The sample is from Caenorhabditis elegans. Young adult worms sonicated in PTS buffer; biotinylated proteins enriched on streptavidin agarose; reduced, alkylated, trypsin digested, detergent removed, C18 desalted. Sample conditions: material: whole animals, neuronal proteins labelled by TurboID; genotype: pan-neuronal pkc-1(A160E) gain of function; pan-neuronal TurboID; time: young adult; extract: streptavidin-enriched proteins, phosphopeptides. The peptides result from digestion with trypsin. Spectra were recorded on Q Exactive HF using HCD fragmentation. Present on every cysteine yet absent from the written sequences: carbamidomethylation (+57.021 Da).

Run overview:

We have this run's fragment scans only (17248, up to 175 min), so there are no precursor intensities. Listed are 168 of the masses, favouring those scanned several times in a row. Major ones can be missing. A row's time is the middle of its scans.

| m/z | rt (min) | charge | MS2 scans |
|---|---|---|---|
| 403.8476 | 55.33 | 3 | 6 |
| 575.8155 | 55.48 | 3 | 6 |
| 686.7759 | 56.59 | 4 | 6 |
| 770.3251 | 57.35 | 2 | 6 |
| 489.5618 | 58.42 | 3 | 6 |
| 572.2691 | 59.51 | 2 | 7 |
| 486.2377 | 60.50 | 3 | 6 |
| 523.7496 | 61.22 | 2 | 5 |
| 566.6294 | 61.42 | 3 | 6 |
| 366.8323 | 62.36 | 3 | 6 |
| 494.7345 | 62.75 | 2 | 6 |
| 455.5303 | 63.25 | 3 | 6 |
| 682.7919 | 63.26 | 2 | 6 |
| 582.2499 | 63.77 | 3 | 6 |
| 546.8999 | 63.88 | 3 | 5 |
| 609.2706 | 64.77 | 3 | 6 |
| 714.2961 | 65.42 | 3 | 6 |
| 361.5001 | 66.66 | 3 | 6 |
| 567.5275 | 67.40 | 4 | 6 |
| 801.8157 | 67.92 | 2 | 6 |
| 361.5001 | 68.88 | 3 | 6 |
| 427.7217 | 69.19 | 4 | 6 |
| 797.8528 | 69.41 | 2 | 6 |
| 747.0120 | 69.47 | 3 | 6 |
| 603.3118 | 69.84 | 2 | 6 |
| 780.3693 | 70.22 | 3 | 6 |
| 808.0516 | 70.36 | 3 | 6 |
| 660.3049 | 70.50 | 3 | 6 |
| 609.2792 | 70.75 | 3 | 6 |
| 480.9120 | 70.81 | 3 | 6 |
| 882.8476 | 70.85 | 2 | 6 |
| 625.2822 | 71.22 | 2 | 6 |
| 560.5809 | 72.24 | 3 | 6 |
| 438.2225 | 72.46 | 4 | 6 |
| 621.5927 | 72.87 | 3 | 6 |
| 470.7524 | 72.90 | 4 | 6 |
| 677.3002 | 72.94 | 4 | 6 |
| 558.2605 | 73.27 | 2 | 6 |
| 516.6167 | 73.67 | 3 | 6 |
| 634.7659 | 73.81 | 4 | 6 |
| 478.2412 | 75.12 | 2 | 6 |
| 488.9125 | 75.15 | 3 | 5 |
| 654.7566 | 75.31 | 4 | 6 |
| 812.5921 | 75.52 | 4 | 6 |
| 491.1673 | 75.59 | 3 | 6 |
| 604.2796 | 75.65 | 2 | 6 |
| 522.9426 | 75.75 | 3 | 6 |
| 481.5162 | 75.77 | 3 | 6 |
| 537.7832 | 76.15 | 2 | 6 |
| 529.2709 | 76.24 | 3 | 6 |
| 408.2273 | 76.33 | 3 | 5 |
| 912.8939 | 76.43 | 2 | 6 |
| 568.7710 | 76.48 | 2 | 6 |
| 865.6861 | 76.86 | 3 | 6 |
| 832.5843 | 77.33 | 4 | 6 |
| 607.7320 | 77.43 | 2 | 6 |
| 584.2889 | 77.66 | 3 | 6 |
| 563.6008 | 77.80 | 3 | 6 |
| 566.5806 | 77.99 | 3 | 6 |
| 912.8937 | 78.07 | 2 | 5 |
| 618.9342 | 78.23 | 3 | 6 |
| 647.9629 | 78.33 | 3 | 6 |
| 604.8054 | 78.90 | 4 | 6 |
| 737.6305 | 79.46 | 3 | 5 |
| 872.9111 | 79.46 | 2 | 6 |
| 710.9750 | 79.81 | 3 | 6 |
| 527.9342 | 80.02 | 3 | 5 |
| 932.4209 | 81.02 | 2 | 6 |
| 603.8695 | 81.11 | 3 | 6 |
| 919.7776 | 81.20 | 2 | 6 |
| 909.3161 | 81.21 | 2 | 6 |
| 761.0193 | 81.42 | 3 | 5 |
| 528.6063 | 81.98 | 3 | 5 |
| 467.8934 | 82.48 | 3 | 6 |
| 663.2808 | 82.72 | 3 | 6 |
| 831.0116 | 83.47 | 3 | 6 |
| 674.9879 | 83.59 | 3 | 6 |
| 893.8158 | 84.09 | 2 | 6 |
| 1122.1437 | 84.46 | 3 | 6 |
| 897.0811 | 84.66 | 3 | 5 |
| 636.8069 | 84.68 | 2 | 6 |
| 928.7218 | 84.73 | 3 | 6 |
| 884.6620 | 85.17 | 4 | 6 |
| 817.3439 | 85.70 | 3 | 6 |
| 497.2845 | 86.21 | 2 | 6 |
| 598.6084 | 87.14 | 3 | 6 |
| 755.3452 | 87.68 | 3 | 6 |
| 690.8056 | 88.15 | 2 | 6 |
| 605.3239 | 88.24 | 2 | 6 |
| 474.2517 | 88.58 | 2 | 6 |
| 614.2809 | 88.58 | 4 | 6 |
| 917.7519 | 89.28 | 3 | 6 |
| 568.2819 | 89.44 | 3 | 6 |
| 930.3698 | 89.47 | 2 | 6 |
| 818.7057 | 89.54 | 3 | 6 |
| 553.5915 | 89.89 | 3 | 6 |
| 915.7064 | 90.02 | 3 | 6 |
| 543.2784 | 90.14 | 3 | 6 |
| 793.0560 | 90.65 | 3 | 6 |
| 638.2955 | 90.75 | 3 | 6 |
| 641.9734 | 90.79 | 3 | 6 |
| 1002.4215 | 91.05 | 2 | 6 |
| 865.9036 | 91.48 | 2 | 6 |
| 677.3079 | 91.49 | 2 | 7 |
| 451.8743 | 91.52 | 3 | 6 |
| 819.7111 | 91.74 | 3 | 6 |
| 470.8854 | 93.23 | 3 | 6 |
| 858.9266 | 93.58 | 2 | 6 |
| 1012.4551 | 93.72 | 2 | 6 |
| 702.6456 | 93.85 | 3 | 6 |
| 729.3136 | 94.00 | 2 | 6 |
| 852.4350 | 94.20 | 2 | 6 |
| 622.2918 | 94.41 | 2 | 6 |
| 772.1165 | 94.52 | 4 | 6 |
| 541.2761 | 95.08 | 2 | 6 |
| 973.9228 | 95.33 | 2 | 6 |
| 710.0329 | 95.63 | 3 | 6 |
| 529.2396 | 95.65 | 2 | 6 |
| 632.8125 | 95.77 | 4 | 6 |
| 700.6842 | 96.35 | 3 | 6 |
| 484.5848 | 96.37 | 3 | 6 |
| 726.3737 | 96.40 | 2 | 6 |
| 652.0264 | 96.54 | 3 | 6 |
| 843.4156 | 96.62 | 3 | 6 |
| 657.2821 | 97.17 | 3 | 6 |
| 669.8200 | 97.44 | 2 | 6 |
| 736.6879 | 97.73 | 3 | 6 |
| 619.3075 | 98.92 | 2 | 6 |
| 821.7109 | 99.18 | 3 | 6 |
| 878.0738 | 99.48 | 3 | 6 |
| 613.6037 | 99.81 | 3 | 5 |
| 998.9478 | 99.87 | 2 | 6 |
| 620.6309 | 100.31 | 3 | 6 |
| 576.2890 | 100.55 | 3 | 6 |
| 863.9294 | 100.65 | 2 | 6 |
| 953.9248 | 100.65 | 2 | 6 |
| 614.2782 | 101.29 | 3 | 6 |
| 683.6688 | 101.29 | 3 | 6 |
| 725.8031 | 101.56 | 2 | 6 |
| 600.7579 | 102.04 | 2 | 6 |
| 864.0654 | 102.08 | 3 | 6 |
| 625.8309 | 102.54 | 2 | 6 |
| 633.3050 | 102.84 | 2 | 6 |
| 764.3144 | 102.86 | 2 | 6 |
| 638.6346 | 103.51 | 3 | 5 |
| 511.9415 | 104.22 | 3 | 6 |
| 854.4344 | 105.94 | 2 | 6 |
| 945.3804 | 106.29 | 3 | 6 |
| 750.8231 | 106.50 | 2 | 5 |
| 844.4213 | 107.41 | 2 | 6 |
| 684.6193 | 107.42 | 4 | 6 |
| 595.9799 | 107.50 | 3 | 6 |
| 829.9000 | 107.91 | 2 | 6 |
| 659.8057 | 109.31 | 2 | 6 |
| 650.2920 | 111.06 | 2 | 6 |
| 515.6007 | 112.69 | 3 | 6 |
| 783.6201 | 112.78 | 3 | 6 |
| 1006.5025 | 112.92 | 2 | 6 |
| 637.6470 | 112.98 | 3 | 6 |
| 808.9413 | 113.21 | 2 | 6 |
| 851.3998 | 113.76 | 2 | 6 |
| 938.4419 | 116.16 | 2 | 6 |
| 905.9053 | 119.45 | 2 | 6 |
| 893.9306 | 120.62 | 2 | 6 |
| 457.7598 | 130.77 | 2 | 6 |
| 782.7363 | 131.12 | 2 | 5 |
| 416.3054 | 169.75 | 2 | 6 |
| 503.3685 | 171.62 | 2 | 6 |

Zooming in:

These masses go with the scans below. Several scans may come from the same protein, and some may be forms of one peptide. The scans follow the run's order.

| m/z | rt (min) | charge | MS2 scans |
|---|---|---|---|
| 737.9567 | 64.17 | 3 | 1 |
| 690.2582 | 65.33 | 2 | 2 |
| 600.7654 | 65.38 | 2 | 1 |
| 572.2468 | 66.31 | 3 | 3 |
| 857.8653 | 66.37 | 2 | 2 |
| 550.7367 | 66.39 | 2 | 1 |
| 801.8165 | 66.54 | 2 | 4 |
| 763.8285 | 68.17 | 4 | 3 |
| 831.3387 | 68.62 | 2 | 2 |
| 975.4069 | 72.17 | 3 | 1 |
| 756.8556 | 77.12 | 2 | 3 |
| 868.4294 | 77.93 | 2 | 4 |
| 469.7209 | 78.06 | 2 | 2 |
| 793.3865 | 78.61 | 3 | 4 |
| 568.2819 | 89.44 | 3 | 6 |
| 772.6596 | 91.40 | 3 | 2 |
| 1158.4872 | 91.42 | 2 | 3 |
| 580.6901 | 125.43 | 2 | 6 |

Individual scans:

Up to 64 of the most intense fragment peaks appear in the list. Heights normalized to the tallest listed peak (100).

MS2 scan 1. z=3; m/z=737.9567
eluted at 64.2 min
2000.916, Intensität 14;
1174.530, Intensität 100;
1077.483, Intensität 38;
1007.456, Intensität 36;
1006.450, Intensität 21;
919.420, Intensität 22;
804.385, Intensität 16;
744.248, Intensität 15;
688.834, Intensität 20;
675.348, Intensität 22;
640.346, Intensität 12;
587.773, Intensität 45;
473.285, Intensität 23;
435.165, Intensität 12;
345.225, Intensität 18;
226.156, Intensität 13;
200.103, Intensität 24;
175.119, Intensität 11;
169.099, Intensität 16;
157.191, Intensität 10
Candidate sequences: {"AQCDS[Phospho]PNNAPASDESDQGIR": "99%"}
Interpreted peaks:
2000.916, Intensität 14 [?];
1174.530, Intensität 100 [y11];
1077.483, Intensität 38 [y10];
1007.456, Intensität 36 [?];
1006.450, Intensität 21 [y9];
919.420, Intensität 22 [y8];
804.385, Intensität 16 [y7];
744.248, Intensität 15 [?];
688.834, Intensität 20 [?];
675.348, Intensität 22 [y6];
640.346, Intensität 12 [?];
587.773, Intensität 45 [y11++];
473.285, Intensität 23 [y4];
435.165, Intensität 12 [?];
345.225, Intensität 18 [y3];
226.156, Intensität 13 [?];
200.103, Intensität 24 [b2];
175.119, Intensität 11 [y1];
169.099, Intensität 16 [AP internal];
157.191, Intensität 10 [?]

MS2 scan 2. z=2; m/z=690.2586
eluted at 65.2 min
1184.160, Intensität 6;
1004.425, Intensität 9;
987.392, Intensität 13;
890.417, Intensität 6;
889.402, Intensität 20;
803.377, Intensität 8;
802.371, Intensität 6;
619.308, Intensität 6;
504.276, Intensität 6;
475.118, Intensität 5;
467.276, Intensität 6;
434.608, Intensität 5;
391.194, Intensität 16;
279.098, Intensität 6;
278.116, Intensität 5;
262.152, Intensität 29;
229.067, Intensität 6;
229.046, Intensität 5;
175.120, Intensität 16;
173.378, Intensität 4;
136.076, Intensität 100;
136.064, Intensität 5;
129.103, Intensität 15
Candidate sequences: {"GGYDSNS[Phospho]DLESR": "90%", "GGYDS[Phospho]NSDLESR": "10%"}
Positional isomers that this scan does not fully resolve.
Interpreted peaks (best match):
1184.160, Intensität 6 [?];
1004.425, Intensität 9 [y9-H3PO4];
987.392, Intensität 13 [y8];
890.417, Intensität 6 [?];
889.402, Intensität 20 [y8-H3PO4];
803.377, Intensität 8 [?];
802.371, Intensität 6 [y7-H3PO4];
619.308, Intensität 6 [y5];
504.276, Intensität 6 [y4];
475.118, Intensität 5 [?];
467.276, Intensität 6 [?];
434.608, Intensität 5 [?];
391.194, Intensität 16 [y3];
279.098, Intensität 6 [YD internal];
278.116, Intensität 5 [b3];
262.152, Intensität 29 [y2];
229.067, Intensität 6 [?];
229.046, Intensität 5 [?];
175.120, Intensität 16 [y1];
173.378, Intensität 4 [?];
136.076, Intensität 100 [Imm-Y];
136.064, Intensität 5 [?];
129.103, Intensität 15 [?]

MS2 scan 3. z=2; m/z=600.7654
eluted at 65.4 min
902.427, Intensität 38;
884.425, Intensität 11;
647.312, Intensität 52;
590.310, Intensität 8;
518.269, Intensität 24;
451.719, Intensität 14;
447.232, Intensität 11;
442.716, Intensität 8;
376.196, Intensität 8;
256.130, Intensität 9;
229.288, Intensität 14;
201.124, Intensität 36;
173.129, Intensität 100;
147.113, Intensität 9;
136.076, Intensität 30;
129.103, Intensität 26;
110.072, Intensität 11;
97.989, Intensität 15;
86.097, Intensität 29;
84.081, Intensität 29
Candidate sequences: {"SISS[Phospho]VEAANSR": "65%", "SIS[Phospho]SVEAANSR": "35%"}
Positional isomers that this scan does not fully resolve.
Interpreted peaks (best match):
902.427, Intensität 38 [y9-H3PO4];
884.425, Intensität 11 [?];
647.312, Intensität 52 [y6];
590.310, Intensität 8 [?];
518.269, Intensität 24 [y5];
451.719, Intensität 14 [y9-H3PO4++];
447.232, Intensität 11 [y4];
442.716, Intensität 8 [?];
376.196, Intensität 8 [y3];
256.130, Intensität 9 [?];
229.288, Intensität 14 [?];
201.124, Intensität 36 [b2];
173.129, Intensität 100 [a2];
147.113, Intensität 9 [?];
136.076, Intensität 30 [?];
129.103, Intensität 26 [?];
110.072, Intensität 11 [?];
97.989, Intensität 15 [?];
86.097, Intensität 29 [Imm-L/I];
84.081, Intensität 29 [?]

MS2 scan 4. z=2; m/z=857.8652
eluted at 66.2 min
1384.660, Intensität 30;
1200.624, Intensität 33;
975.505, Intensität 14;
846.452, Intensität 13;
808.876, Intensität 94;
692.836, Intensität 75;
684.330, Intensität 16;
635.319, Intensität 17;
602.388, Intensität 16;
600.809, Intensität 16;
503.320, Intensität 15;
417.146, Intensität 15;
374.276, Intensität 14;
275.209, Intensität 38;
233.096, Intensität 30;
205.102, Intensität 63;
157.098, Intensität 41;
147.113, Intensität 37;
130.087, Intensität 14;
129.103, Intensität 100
Candidate sequences: {"TMDS[Phospho]PQEEDVEVKK": "99%"}
Interpreted peaks:
1384.660, Intensität 30 [y12-H3PO4];
1200.624, Intensität 33 [y10];
975.505, Intensität 14 [y8];
846.452, Intensität 13 [y7];
808.876, Intensität 94 [parent-H3PO4++];
692.836, Intensität 75 [y12-H3PO4++];
684.330, Intensität 16 [?];
635.319, Intensität 17 [y11-H3PO4++];
602.388, Intensität 16 [y5];
600.809, Intensität 16 [y10++];
503.320, Intensität 15 [y4];
417.146, Intensität 15 [b4-H3PO4];
374.276, Intensität 14 [y3];
275.209, Intensität 38 [y2];
233.096, Intensität 30 [b2];
205.102, Intensität 63 [a2];
157.098, Intensität 41 [?];
147.113, Intensität 37 [y1];
130.087, Intensität 14 [y1-NH3];
129.103, Intensität 100 [y1-H2O]

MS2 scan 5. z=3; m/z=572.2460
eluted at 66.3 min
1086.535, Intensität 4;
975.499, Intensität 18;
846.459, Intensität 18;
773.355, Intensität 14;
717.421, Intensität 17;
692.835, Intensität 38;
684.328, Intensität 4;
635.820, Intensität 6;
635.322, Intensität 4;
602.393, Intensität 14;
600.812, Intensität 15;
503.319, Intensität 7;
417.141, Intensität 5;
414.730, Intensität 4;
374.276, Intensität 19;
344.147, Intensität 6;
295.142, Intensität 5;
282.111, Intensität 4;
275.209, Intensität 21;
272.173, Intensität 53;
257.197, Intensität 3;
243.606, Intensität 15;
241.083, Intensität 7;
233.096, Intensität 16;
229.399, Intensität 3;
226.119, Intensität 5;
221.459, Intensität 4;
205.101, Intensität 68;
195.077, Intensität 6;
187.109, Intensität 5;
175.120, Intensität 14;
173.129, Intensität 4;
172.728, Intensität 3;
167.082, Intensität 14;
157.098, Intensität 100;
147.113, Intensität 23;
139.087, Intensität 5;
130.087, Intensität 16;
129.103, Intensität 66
Same neutral mass as scan 4, in a different charge state and at about the same time. The peaks in common include that scan's y1, y2, y3, y4, y5, y7, y8 and y10++.
Candidate sequences: {"TMDS[Phospho]PQEEDVEVKK": "99%"}
Interpreted peaks:
1086.535, Intensität 4 [y9-NH3];
975.499, Intensität 18 [y8];
846.459, Intensität 18 [y7];
773.355, Intensität 14 [?];
717.421, Intensität 17 [y6];
692.835, Intensität 38 [y12-H3PO4++];
684.328, Intensität 4 [?];
635.820, Intensität 6 [y11-H3PO4++ iso1];
635.322, Intensität 4 [y11-H3PO4++];
602.393, Intensität 14 [y5];
600.812, Intensität 15 [y10++];
503.319, Intensität 7 [y4];
417.141, Intensität 5 [b4-H3PO4];
414.730, Intensität 4 [y7-H2O++];
374.276, Intensität 19 [y3];
344.147, Intensität 6 [EDV internal];
295.142, Intensität 5 [?];
282.111, Intensität 4 [?];
275.209, Intensität 21 [y2];
272.173, Intensität 53 [?];
257.197, Intensität 3 [y2-H2O];
243.606, Intensität 15 [?];
241.083, Intensität 7 [?];
233.096, Intensität 16 [b2];
229.399, Intensität 3 [?];
226.119, Intensität 5 [PQ internal];
221.459, Intensität 4 [?];
205.101, Intensität 68 [a2];
195.077, Intensität 6 [?];
187.109, Intensität 5 [?];
175.120, Intensität 14 [?];
173.129, Intensität 4 [?];
172.728, Intensität 3 [?];
167.082, Intensität 14 [?];
157.098, Intensität 100 [?];
147.113, Intensität 23 [y1];
139.087, Intensität 5 [?];
130.087, Intensität 16 [y1-NH3];
129.103, Intensität 66 [y1-H2O]

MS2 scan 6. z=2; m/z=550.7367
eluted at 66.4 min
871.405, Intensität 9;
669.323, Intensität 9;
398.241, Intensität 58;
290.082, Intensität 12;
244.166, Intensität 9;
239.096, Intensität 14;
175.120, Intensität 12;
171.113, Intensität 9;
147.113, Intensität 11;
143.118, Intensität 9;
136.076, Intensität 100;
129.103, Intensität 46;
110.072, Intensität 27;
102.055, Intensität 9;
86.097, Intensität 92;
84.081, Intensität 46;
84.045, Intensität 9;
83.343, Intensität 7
Candidate sequences: {"LGYS[Phospho]SDPGPK": "65%", "LGYSS[Phospho]DPGPK": "30%"}
Positional isomers that this scan does not fully resolve.
Interpreted peaks (best match):
871.405, Intensität 9 [?];
669.323, Intensität 9 [y7-H3PO4];
398.241, Intensität 58 [y4];
290.082, Intensität 12 [?];
244.166, Intensität 9 [y2];
239.096, Intensität 14 [?];
175.120, Intensität 12 [?];
171.113, Intensität 9 [b2];
147.113, Intensität 11 [y1];
143.118, Intensität 9 [a2];
136.076, Intensität 100 [Imm-Y];
129.103, Intensität 46 [y1-H2O];
110.072, Intensität 27 [?];
102.055, Intensität 9 [?];
86.097, Intensität 92 [Imm-L/I];
84.081, Intensität 46 [Imm-K-NH3];
84.045, Intensität 9 [?];
83.343, Intensität 7 [?]

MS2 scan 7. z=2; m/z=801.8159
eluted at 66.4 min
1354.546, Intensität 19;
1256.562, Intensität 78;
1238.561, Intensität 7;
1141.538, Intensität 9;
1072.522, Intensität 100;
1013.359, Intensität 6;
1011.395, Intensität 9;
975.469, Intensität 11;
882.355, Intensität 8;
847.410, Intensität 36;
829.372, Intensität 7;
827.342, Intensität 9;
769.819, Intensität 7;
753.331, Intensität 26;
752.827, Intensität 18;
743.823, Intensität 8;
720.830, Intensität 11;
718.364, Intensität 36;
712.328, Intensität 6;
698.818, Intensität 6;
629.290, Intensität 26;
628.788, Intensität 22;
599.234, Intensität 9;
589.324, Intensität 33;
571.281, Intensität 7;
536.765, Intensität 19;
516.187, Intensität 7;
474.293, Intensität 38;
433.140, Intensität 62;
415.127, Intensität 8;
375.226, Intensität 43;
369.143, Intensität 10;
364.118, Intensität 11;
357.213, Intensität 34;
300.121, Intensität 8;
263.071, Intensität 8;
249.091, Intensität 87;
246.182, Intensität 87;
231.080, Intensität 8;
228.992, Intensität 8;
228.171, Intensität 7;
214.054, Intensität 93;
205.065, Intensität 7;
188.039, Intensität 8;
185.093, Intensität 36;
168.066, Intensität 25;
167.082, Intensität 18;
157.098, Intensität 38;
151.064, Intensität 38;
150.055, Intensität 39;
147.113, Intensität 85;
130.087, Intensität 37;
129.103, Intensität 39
Candidate sequences: {"TM[Oxidation]DS[Phospho]PQEEDVEVK": "99%"}
Interpreted peaks:
1354.546, Intensität 19 [y11];
1256.562, Intensität 78 [y11-H3PO4];
1238.561, Intensität 7 [?];
1141.538, Intensität 9 [y10-H3PO4];
1072.522, Intensität 100 [y9];
1013.359, Intensität 6 [?];
1011.395, Intensität 9 [?];
975.469, Intensität 11 [y8];
882.355, Intensität 8 [?];
847.410, Intensität 36 [y7];
829.372, Intensität 7 [?];
827.342, Intensität 9 [?];
769.819, Intensität 7 [parent-CH4SO++];
753.331, Intensität 26 [parent-H3PO4++ iso1];
752.827, Intensität 18 [parent-H3PO4++];
743.823, Intensität 8 [?];
720.830, Intensität 11 [?];
718.364, Intensität 36 [y6];
712.328, Intensität 6 [?];
698.818, Intensität 6 [?];
629.290, Intensität 26 [y11-H3PO4++ iso1];
628.788, Intensität 22 [y11-H3PO4++];
599.234, Intensität 9 [PQEED internal];
589.324, Intensität 33 [y5];
571.281, Intensität 7 [y10-H3PO4++];
536.765, Intensität 19 [y9++];
516.187, Intensität 7 [?];
474.293, Intensität 38 [y4];
433.140, Intensität 62 [b4-H3PO4];
415.127, Intensität 8 [?];
375.226, Intensität 43 [y3];
369.143, Intensität 10 [?];
364.118, Intensität 11 [b3];
357.213, Intensität 34 [y3-H2O];
300.121, Intensität 8 [b3-CH4SO];
263.071, Intensität 8 [M[Oxidation]D internal];
249.091, Intensität 87 [b2];
246.182, Intensität 87 [y2];
231.080, Intensität 8 [b2-H2O];
228.992, Intensität 8 [?];
228.171, Intensität 7 [y2-H2O];
214.054, Intensität 93 [?];
205.065, Intensität 7 [?];
188.039, Intensität 8 [?];
185.093, Intensität 36 [b2-CH4SO];
168.066, Intensität 25 [?];
167.082, Intensität 18 [?];
157.098, Intensität 38 [?];
151.064, Intensität 38 [?];
150.055, Intensität 39 [?];
147.113, Intensität 85 [y1];
130.087, Intensität 37 [y1-NH3];
129.103, Intensität 39 [y1-H2O]

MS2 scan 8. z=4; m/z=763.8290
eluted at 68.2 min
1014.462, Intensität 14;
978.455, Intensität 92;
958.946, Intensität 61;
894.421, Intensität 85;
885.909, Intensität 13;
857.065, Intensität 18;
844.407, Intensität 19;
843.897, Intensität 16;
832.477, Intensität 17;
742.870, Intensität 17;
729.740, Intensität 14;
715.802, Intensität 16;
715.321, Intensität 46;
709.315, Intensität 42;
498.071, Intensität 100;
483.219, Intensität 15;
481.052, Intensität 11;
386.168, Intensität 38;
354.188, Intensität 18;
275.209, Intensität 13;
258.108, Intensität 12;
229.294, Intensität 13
Candidate sequences: {"TSQS[Phospho]PPESNQETSDAHNQSDAMNQLKK": "70%", "TS[Phospho]QSPPESNQETSDAHNQSDAMNQLKK": "10%", "T[Phospho]SQSPPESNQETSDAHNQSDAMNQLKK": "5%"}
Positional isomers that this scan does not fully resolve.
Interpreted peaks (best match):
1014.462, Intensität 14 [y18-NH3++];
978.455, Intensität 92 [?];
958.946, Intensität 61 [y17++];
894.421, Intensität 85 [y16++];
885.909, Intensität 13 [y16-NH3++];
857.065, Intensität 18 [y23+++];
844.407, Intensität 19 [?];
843.897, Intensität 16 [y15++];
832.477, Intensität 17 [y7];
742.870, Intensität 17 [y13++];
729.740, Intensität 14 [?];
715.802, Intensität 16 [?];
715.321, Intensität 46 [?];
709.315, Intensität 42 [b7-H3PO4];
498.071, Intensität 100 [?];
483.219, Intensität 15 [b5-H3PO4];
481.052, Intensität 11 [?];
386.168, Intensität 38 [b4-H3PO4];
354.188, Intensität 18 [?];
275.209, Intensität 13 [y2];
258.108, Intensität 12 [QE internal];
229.294, Intensität 13 [?]

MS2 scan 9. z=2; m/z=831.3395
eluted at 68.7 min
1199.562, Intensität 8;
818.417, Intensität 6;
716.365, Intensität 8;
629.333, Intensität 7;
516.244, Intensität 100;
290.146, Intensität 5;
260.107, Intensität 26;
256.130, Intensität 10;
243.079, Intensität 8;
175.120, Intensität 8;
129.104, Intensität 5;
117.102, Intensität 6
Candidate sequences: {"VCSTS[Phospho]TETSIPEDR": "25%", "VCSTST[Phospho]ETSIPEDR": "20%", "VCS[Phospho]TSTETSIPEDR": "15%", "VCST[Phospho]STETSIPEDR": "15%"}
Positional isomers that this scan does not fully resolve.
Interpreted peaks (best match):
1199.562, Intensität 8 [?];
818.417, Intensität 6 [?];
716.365, Intensität 8 [y6];
629.333, Intensität 7 [y5];
516.244, Intensität 100 [y4];
290.146, Intensität 5 [y2];
260.107, Intensität 26 [b2];
256.130, Intensität 10 [?];
243.079, Intensität 8 [?];
175.120, Intensität 8 [y1];
129.104, Intensität 5 [?];
117.102, Intensität 6 [?]

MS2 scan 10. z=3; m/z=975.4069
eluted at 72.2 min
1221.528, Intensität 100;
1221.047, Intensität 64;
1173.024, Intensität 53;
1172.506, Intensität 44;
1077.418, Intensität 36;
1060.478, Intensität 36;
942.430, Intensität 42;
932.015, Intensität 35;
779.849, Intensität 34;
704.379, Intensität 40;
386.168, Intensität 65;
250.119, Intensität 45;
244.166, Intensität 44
Candidate sequences: {"TSQS[Phospho]PPESNQETSDAHNQSDAMNQLK": "35%", "TS[Phospho]QSPPESNQETSDAHNQSDAMNQLK": "15%", "T[Phospho]SQSPPESNQETSDAHNQSDAMNQLK": "10%"}
Positional isomers that this scan does not fully resolve.
Interpreted peaks (best match):
1221.528, Intensität 100 [?];
1221.047, Intensität 64 [y22++];
1173.024, Intensität 53 [?];
1172.506, Intensität 44 [y21++];
1077.418, Intensität 36 [?];
1060.478, Intensität 36 [?];
942.430, Intensität 42 [?];
932.015, Intensität 35 [?];
779.849, Intensität 34 [y14++];
704.379, Intensität 40 [y6];
386.168, Intensität 65 [b4-H3PO4];
250.119, Intensität 45 [?];
244.166, Intensität 44 [?]

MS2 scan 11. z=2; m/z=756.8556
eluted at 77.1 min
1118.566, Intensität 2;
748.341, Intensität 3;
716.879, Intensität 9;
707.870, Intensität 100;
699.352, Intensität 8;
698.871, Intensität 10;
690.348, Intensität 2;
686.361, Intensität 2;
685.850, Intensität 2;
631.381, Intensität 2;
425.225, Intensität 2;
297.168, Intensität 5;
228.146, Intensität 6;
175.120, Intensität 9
Candidate sequences: {"RAS[Phospho]QETEETLLR": "90%"}
Interpreted peaks:
1118.566, Intensität 2 [y9];
748.341, Intensität 3 [parent-NH3++];
716.879, Intensität 9 [?];
707.870, Intensität 100 [parent-H3PO4++];
699.352, Intensität 8 [?];
698.871, Intensität 10 [?];
690.348, Intensität 2 [?];
686.361, Intensität 2 [?];
685.850, Intensität 2 [?];
631.381, Intensität 2 [y5];
425.225, Intensität 2 [b4-H3PO4];
297.168, Intensität 5 [b3-H3PO4];
228.146, Intensität 6 [b2];
175.120, Intensität 9 [y1]

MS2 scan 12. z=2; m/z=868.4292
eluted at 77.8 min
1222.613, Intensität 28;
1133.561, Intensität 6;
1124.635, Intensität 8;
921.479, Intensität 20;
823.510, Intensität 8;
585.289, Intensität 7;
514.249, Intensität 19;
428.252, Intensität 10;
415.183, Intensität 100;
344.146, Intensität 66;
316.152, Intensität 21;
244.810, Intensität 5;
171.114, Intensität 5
Candidate sequences: {"[Acetyl]-SDVAVAETPAVKT[Phospho]PTK": "70%", "[Acetyl]-SDVAVAETPAVKTPT[Phospho]K": "20%"}
Positional isomers that this scan does not fully resolve.
Interpreted peaks (best match):
1222.613, Intensität 28 [y11];
1133.561, Intensität 6 [y10-H2O];
1124.635, Intensität 8 [y11-H3PO4];
921.479, Intensität 20 [y8];
823.510, Intensität 8 [y8-H3PO4];
585.289, Intensität 7 [b6];
514.249, Intensität 19 [b5];
428.252, Intensität 10 [y4-H3PO4];
415.183, Intensität 100 [b4];
344.146, Intensität 66 [b3];
316.152, Intensität 21 [a3];
244.810, Intensität 5 [?];
171.114, Intensität 5 [VA internal]

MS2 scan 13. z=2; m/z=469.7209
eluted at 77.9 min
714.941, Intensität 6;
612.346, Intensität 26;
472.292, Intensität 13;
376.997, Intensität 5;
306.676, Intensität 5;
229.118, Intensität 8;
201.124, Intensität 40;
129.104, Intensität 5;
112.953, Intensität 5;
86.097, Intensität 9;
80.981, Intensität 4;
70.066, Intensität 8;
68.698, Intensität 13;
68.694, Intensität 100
Candidate sequences: {"DLAS[Phospho]PLSR": "75%"}
Interpreted peaks:
714.941, Intensität 6 [?];
612.346, Intensität 26 [y6-H3PO4];
472.292, Intensität 13 [y4];
376.997, Intensität 5 [?];
306.676, Intensität 5 [y6-H3PO4++];
229.118, Intensität 8 [b2];
201.124, Intensität 40 [a2];
129.104, Intensität 5 [?];
112.953, Intensität 5 [?];
86.097, Intensität 9 [Imm-L/I];
80.981, Intensität 4 [?];
70.066, Intensität 8 [Imm-P];
68.698, Intensität 13 [?];
68.694, Intensität 100 [?]

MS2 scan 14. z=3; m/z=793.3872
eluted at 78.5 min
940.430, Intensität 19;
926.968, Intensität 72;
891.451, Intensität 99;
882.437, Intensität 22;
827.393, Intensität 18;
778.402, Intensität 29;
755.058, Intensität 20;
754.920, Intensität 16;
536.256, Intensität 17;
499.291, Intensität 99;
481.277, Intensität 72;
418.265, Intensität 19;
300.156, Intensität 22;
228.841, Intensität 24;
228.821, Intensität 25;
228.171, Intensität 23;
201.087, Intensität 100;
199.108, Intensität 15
Candidate sequences: {"EAVKAPEPVECVGSRPSS[Phospho]TGLK": "35%", "EAVKAPEPVECVGS[Phospho]RPSSTGLK": "25%", "EAVKAPEPVECVGSRPS[Phospho]STGLK": "25%"}
Positional isomers that this scan does not fully resolve.
Interpreted peaks (best match):
940.430, Intensität 19 [y17++];
926.968, Intensität 72 [y18-H3PO4++];
891.451, Intensität 99 [y17-H3PO4++];
882.437, Intensität 22 [?];
827.393, Intensität 18 [y15++];
778.402, Intensität 29 [y15-H3PO4++];
755.058, Intensität 20 [?];
754.920, Intensität 16 [?];
536.256, Intensität 17 [?];
499.291, Intensität 99 [b5];
481.277, Intensität 72 [b5-H2O];
418.265, Intensität 19 [y4];
300.156, Intensität 22 [b3];
228.841, Intensität 24 [?];
228.821, Intensität 25 [?];
228.171, Intensität 23 [VK internal];
201.087, Intensität 100 [b2];
199.108, Intensität 15 [?]

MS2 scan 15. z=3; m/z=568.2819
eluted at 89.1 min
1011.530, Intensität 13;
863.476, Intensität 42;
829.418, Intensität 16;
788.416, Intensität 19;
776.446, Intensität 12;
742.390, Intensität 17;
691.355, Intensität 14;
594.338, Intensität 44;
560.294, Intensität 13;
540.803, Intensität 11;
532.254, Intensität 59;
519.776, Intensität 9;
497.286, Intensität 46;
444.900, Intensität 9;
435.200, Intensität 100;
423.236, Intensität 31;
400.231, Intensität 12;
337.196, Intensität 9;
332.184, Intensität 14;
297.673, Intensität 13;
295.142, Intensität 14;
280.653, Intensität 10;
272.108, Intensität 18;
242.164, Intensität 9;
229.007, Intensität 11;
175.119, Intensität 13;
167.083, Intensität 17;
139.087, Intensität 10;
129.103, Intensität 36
Candidate sequences: {"RYDPPISIS[Phospho]PPPQR": "99%"}
Interpreted peaks:
1011.530, Intensität 13 [b9-H3PO4];
863.476, Intensität 42 [y8-H3PO4];
829.418, Intensität 16 [b7];
788.416, Intensität 19 [?];
776.446, Intensität 12 [y7-H3PO4];
742.390, Intensität 17 [b6];
691.355, Intensität 14 [?];
594.338, Intensität 44 [y5];
560.294, Intensität 13 [?];
540.803, Intensität 11 [?];
532.254, Intensität 59 [b4];
519.776, Intensität 9 [?];
497.286, Intensität 46 [y4];
444.900, Intensität 9 [?];
435.200, Intensität 100 [b3];
423.236, Intensität 31 [?];
400.231, Intensität 12 [y3];
337.196, Intensität 9 [?];
332.184, Intensität 14 [y6-H3PO4++];
297.673, Intensität 13 [y5++];
295.142, Intensität 14 [?];
280.653, Intensität 10 [?];
272.108, Intensität 18 [?];
242.164, Intensität 9 [?];
229.007, Intensität 11 [?];
175.119, Intensität 13 [y1];
167.083, Intensität 17 [?];
139.087, Intensität 10 [?];
129.103, Intensität 36 [?]

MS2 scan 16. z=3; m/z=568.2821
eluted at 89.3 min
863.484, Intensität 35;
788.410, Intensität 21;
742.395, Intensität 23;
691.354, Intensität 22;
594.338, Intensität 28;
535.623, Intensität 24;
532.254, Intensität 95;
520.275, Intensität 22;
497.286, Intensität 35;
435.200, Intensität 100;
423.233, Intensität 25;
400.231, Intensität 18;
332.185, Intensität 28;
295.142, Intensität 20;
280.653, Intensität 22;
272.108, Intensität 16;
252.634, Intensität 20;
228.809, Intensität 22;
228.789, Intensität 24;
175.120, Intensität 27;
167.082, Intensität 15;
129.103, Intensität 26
Same precursor as scan 15 and at about the same time. The peaks in common include scan 15's b3, b4, b6, y1, y3, y4 and y5.
Candidate sequences: {"RYDPPISIS[Phospho]PPPQR": "95%"}
Interpreted peaks:
863.484, Intensität 35 [y8-H3PO4];
788.410, Intensität 21 [?];
742.395, Intensität 23 [b6];
691.354, Intensität 22 [?];
594.338, Intensität 28 [y5];
535.623, Intensität 24 [parent-H3PO4+++];
532.254, Intensität 95 [b4];
520.275, Intensität 22 [?];
497.286, Intensität 35 [y4];
435.200, Intensität 100 [b3];
423.233, Intensität 25 [?];
400.231, Intensität 18 [y3];
332.185, Intensität 28 [y6-H3PO4++];
295.142, Intensität 20 [?];
280.653, Intensität 22 [?];
272.108, Intensität 16 [?];
252.634, Intensität 20 [?];
228.809, Intensität 22 [?];
228.789, Intensität 24 [?];
175.120, Intensität 27 [y1];
167.082, Intensität 15 [?];
129.103, Intensität 26 [?]

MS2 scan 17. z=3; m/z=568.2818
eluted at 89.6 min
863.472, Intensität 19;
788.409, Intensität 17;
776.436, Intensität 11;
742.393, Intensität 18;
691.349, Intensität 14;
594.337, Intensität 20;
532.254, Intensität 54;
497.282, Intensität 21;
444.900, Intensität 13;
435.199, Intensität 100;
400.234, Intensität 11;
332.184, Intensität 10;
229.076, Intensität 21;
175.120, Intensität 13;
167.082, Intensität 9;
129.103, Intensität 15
Same precursor as scan 15. Shared peaks include scan 15's b3, b4, b6, y1, y3, y4 and y5.
Candidate sequences: {"RYDPPISIS[Phospho]PPPQR": "99%"}
Interpreted peaks:
863.472, Intensität 19 [y8-H3PO4];
788.409, Intensität 17 [?];
776.436, Intensität 11 [y7-H3PO4];
742.393, Intensität 18 [b6];
691.349, Intensität 14 [?];
594.337, Intensität 20 [y5];
532.254, Intensität 54 [b4];
497.282, Intensität 21 [y4];
444.900, Intensität 13 [?];
435.199, Intensität 100 [b3];
400.234, Intensität 11 [y3];
332.184, Intensität 10 [y6-H3PO4++];
229.076, Intensität 21 [?];
175.120, Intensität 13 [y1];
167.082, Intensität 9 [?];
129.103, Intensität 15 [?]

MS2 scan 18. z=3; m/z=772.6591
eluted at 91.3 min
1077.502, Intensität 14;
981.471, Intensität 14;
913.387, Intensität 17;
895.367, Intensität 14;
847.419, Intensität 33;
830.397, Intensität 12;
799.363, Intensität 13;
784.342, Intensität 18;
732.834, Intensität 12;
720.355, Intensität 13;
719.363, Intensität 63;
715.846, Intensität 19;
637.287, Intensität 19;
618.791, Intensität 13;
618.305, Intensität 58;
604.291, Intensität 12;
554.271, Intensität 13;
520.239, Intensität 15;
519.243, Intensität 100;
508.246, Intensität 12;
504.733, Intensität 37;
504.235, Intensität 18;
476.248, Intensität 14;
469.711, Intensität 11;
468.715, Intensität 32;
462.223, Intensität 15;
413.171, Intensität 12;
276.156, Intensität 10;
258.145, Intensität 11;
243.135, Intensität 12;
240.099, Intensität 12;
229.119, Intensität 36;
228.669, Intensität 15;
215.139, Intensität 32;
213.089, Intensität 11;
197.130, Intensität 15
Candidate sequences: {"EIVS[Phospho]DEEEIDTEQTVGGEEK": "95%"}
Interpreted peaks:
1077.502, Intensität 14 [y10];
981.471, Intensität 14 [?];
913.387, Intensität 17 [b8-H3PO4];
895.367, Intensität 14 [?];
847.419, Intensität 33 [y8];
830.397, Intensität 12 [y8-NH3];
799.363, Intensität 13 [?];
784.342, Intensität 18 [b7-H3PO4];
732.834, Intensität 12 [?];
720.355, Intensität 13 [?];
719.363, Intensität 63 [y7];
715.846, Intensität 19 [?];
637.287, Intensität 19 [?];
618.791, Intensität 13 [?];
618.305, Intensität 58 [y6];
604.291, Intensität 12 [?];
554.271, Intensität 13 [?];
520.239, Intensität 15 [?];
519.243, Intensität 100 [y5];
508.246, Intensität 12 [?];
504.733, Intensität 37 [?];
504.235, Intensität 18 [?];
476.248, Intensität 14 [?];
469.711, Intensität 11 [?];
468.715, Intensität 32 [?];
462.223, Intensität 15 [y4];
413.171, Intensität 12 [?];
276.156, Intensität 10 [y2];
258.145, Intensität 11 [y2-H2O];
243.135, Intensität 12 [b2];
240.099, Intensität 12 [?];
229.119, Intensität 36 [ID internal];
228.669, Intensität 15 [?];
215.139, Intensität 32 [a2];
213.089, Intensität 11 [?];
197.130, Intensität 15 [?]

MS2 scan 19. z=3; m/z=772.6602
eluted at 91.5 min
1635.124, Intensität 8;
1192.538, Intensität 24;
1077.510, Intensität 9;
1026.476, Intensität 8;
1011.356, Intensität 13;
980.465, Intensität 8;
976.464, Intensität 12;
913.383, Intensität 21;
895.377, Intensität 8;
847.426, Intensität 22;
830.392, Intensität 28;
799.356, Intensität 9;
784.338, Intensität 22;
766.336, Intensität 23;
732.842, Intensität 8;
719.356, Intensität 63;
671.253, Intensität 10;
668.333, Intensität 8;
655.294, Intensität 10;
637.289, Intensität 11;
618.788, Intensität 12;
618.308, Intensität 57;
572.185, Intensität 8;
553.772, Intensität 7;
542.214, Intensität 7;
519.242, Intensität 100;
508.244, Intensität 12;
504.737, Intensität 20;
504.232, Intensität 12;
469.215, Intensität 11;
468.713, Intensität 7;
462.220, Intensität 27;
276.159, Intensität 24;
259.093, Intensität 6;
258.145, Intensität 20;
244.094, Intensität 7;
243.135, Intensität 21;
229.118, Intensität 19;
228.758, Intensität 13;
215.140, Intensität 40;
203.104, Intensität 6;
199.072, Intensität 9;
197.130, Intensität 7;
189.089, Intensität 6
Same precursor as scan 18 and at about the same time. Shared peaks include scan 18's b2, y2, y4, y5, y6, y7, y8 and y10.
Candidate sequences: {"EIVS[Phospho]DEEEIDTEQTVGGEEK": "99%"}
Interpreted peaks:
1635.124, Intensität 8 [?];
1192.538, Intensität 24 [y11];
1077.510, Intensität 9 [y10];
1026.476, Intensität 8 [b9-H3PO4];
1011.356, Intensität 13 [b8];
980.465, Intensität 8 [?];
976.464, Intensität 12 [y9];
913.383, Intensität 21 [b8-H3PO4];
895.377, Intensität 8 [y16-H2O++];
847.426, Intensität 22 [y8];
830.392, Intensität 28 [y8-NH3];
799.356, Intensität 9 [?];
784.338, Intensität 22 [b7-H3PO4];
766.336, Intensität 23 [?];
732.842, Intensität 8 [?];
719.356, Intensität 63 [y7];
671.253, Intensität 10 [?];
668.333, Intensität 8 [?];
655.294, Intensität 10 [b6-H3PO4];
637.289, Intensität 11 [?];
618.788, Intensität 12 [?];
618.308, Intensität 57 [y6];
572.185, Intensität 8 [?];
553.772, Intensität 7 [?];
542.214, Intensität 7 [?];
519.242, Intensität 100 [y5];
508.244, Intensität 12 [?];
504.737, Intensität 20 [?];
504.232, Intensität 12 [?];
469.215, Intensität 11 [?];
468.713, Intensität 7 [?];
462.220, Intensität 27 [y4];
276.159, Intensität 24 [y2];
259.093, Intensität 6 [EE internal];
258.145, Intensität 20 [y2-H2O];
244.094, Intensität 7 [GGE internal];
243.135, Intensität 21 [b2];
229.118, Intensität 19 [ID internal];
228.758, Intensität 13 [?];
215.140, Intensität 40 [a2];
203.104, Intensität 6 [y3++];
199.072, Intensität 9 [?];
197.130, Intensität 7 [?];
189.089, Intensität 6 [?]

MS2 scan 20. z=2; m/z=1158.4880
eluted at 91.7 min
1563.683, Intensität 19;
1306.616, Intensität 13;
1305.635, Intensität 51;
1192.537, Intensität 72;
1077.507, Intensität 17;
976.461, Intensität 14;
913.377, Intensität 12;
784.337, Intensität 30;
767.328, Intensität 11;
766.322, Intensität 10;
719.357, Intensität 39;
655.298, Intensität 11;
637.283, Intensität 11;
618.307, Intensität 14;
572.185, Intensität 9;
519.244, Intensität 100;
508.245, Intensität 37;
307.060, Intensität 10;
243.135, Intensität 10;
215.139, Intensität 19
Same neutral mass as scan 19, in a different charge state and at about the same time. The peaks in common include that scan's b2, y5, y6, y7, y9, y10 and y11.
Candidate sequences: {"EIVS[Phospho]DEEEIDTEQTVGGEEK": "99%"}
Interpreted peaks:
1563.683, Intensität 19 [?];
1306.616, Intensität 13 [?];
1305.635, Intensität 51 [y12];
1192.537, Intensität 72 [y11];
1077.507, Intensität 17 [y10];
976.461, Intensität 14 [y9];
913.377, Intensität 12 [b8-H3PO4];
784.337, Intensität 30 [b7-H3PO4];
767.328, Intensität 11 [?];
766.322, Intensität 10 [?];
719.357, Intensität 39 [y7];
655.298, Intensität 11 [b6-H3PO4];
637.283, Intensität 11 [?];
618.307, Intensität 14 [y6];
572.185, Intensität 9 [?];
519.244, Intensität 100 [y5];
508.245, Intensität 37 [?];
307.060, Intensität 10 [?];
243.135, Intensität 10 [b2];
215.139, Intensität 19 [a2]

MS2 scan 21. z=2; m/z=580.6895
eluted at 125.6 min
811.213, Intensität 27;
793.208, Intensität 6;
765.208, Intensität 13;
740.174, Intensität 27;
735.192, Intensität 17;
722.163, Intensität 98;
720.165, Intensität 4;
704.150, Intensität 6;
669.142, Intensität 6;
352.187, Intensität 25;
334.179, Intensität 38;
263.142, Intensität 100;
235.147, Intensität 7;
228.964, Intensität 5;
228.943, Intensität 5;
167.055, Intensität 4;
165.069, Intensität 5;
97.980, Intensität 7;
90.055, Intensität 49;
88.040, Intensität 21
Candidate sequences: unidentified

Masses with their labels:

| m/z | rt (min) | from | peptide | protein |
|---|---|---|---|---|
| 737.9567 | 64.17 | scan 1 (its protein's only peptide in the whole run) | AQCDS[Phospho]PNNAPASDESDQGIR | rig-1 (rests on one peptide) |
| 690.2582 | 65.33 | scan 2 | GGYDSNS[Phospho]DLESR (site uncertain) | gbf-1 |
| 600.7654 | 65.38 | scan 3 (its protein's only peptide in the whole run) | SISS[Phospho]VEAANSR (site uncertain) | prmt-5 (rests on one peptide) |
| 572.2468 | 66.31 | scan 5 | TMDS[Phospho]PQEEDVEVKK | pcyt-1 |
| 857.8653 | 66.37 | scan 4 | TMDS[Phospho]PQEEDVEVKK | pcyt-1 |
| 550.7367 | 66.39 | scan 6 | LGYS[Phospho]SDPGPK (site uncertain) | rpm-1 |
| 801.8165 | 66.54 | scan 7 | TM[Oxidation]DS[Phospho]PQEEDVEVK | pcyt-1 |
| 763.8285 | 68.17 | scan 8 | TSQS[Phospho]PPESNQETSDAHNQSDAMNQLKK (site uncertain) | ifet-1 |
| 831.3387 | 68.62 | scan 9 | VCSTS[Phospho]TETSIPEDR (only a guess) | rpm-1, if the peptide is right |
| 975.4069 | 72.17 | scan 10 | TSQS[Phospho]PPESNQETSDAHNQSDAMNQLK (only a guess) | ifet-1, if the peptide is right |
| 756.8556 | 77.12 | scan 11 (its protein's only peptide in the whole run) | RAS[Phospho]QETEETLLR | trk-1 (rests on one peptide) |
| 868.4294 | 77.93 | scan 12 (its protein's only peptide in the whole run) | [Acetyl]-SDVAVAETPAVKT[Phospho]PTK (site uncertain) | hil-6 (or a close relative) (rests on one peptide) |
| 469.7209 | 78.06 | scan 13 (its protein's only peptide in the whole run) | DLAS[Phospho]PLSR (uncertain) | pqn-22, if the peptide is right (rests on one peptide) |
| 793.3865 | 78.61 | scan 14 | EAVKAPEPVECVGSRPSS[Phospho]TGLK (site uncertain) | ifet-1 |
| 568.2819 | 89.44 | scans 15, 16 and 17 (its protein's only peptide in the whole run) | RYDPPISIS[Phospho]PPPQR | eps-8 (rests on one peptide) |
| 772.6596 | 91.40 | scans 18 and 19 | EIVS[Phospho]DEEEIDTEQTVGGEEK | gbf-1 |
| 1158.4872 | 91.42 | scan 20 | EIVS[Phospho]DEEEIDTEQTVGGEEK | gbf-1 |
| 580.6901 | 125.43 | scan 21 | unlabelled | - |

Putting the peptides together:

- Scans 2, 18, 19 and 20: 2 peptides of Golgi-specific brefeldin A-resistance guanine nucleotide exchange factor 1 homolog (gbf-1, G5EGS5). These scans cover residues 332-351 and 1308-1319 of its 1975 residues.
- Scans 4, 5 and 7: 2 peptides of Putative choline-phosphate cytidylyltransferase (pcyt-1, P49583). These scans cover residues 15-28 of its 362 residues.
- Scans 8 and 14: 2 peptides of Translational repressor ifet-1 (ifet-1, Q20898). These scans cover residues 236-257 and 575-601 of its 761 residues. Scan 10 may belong here too.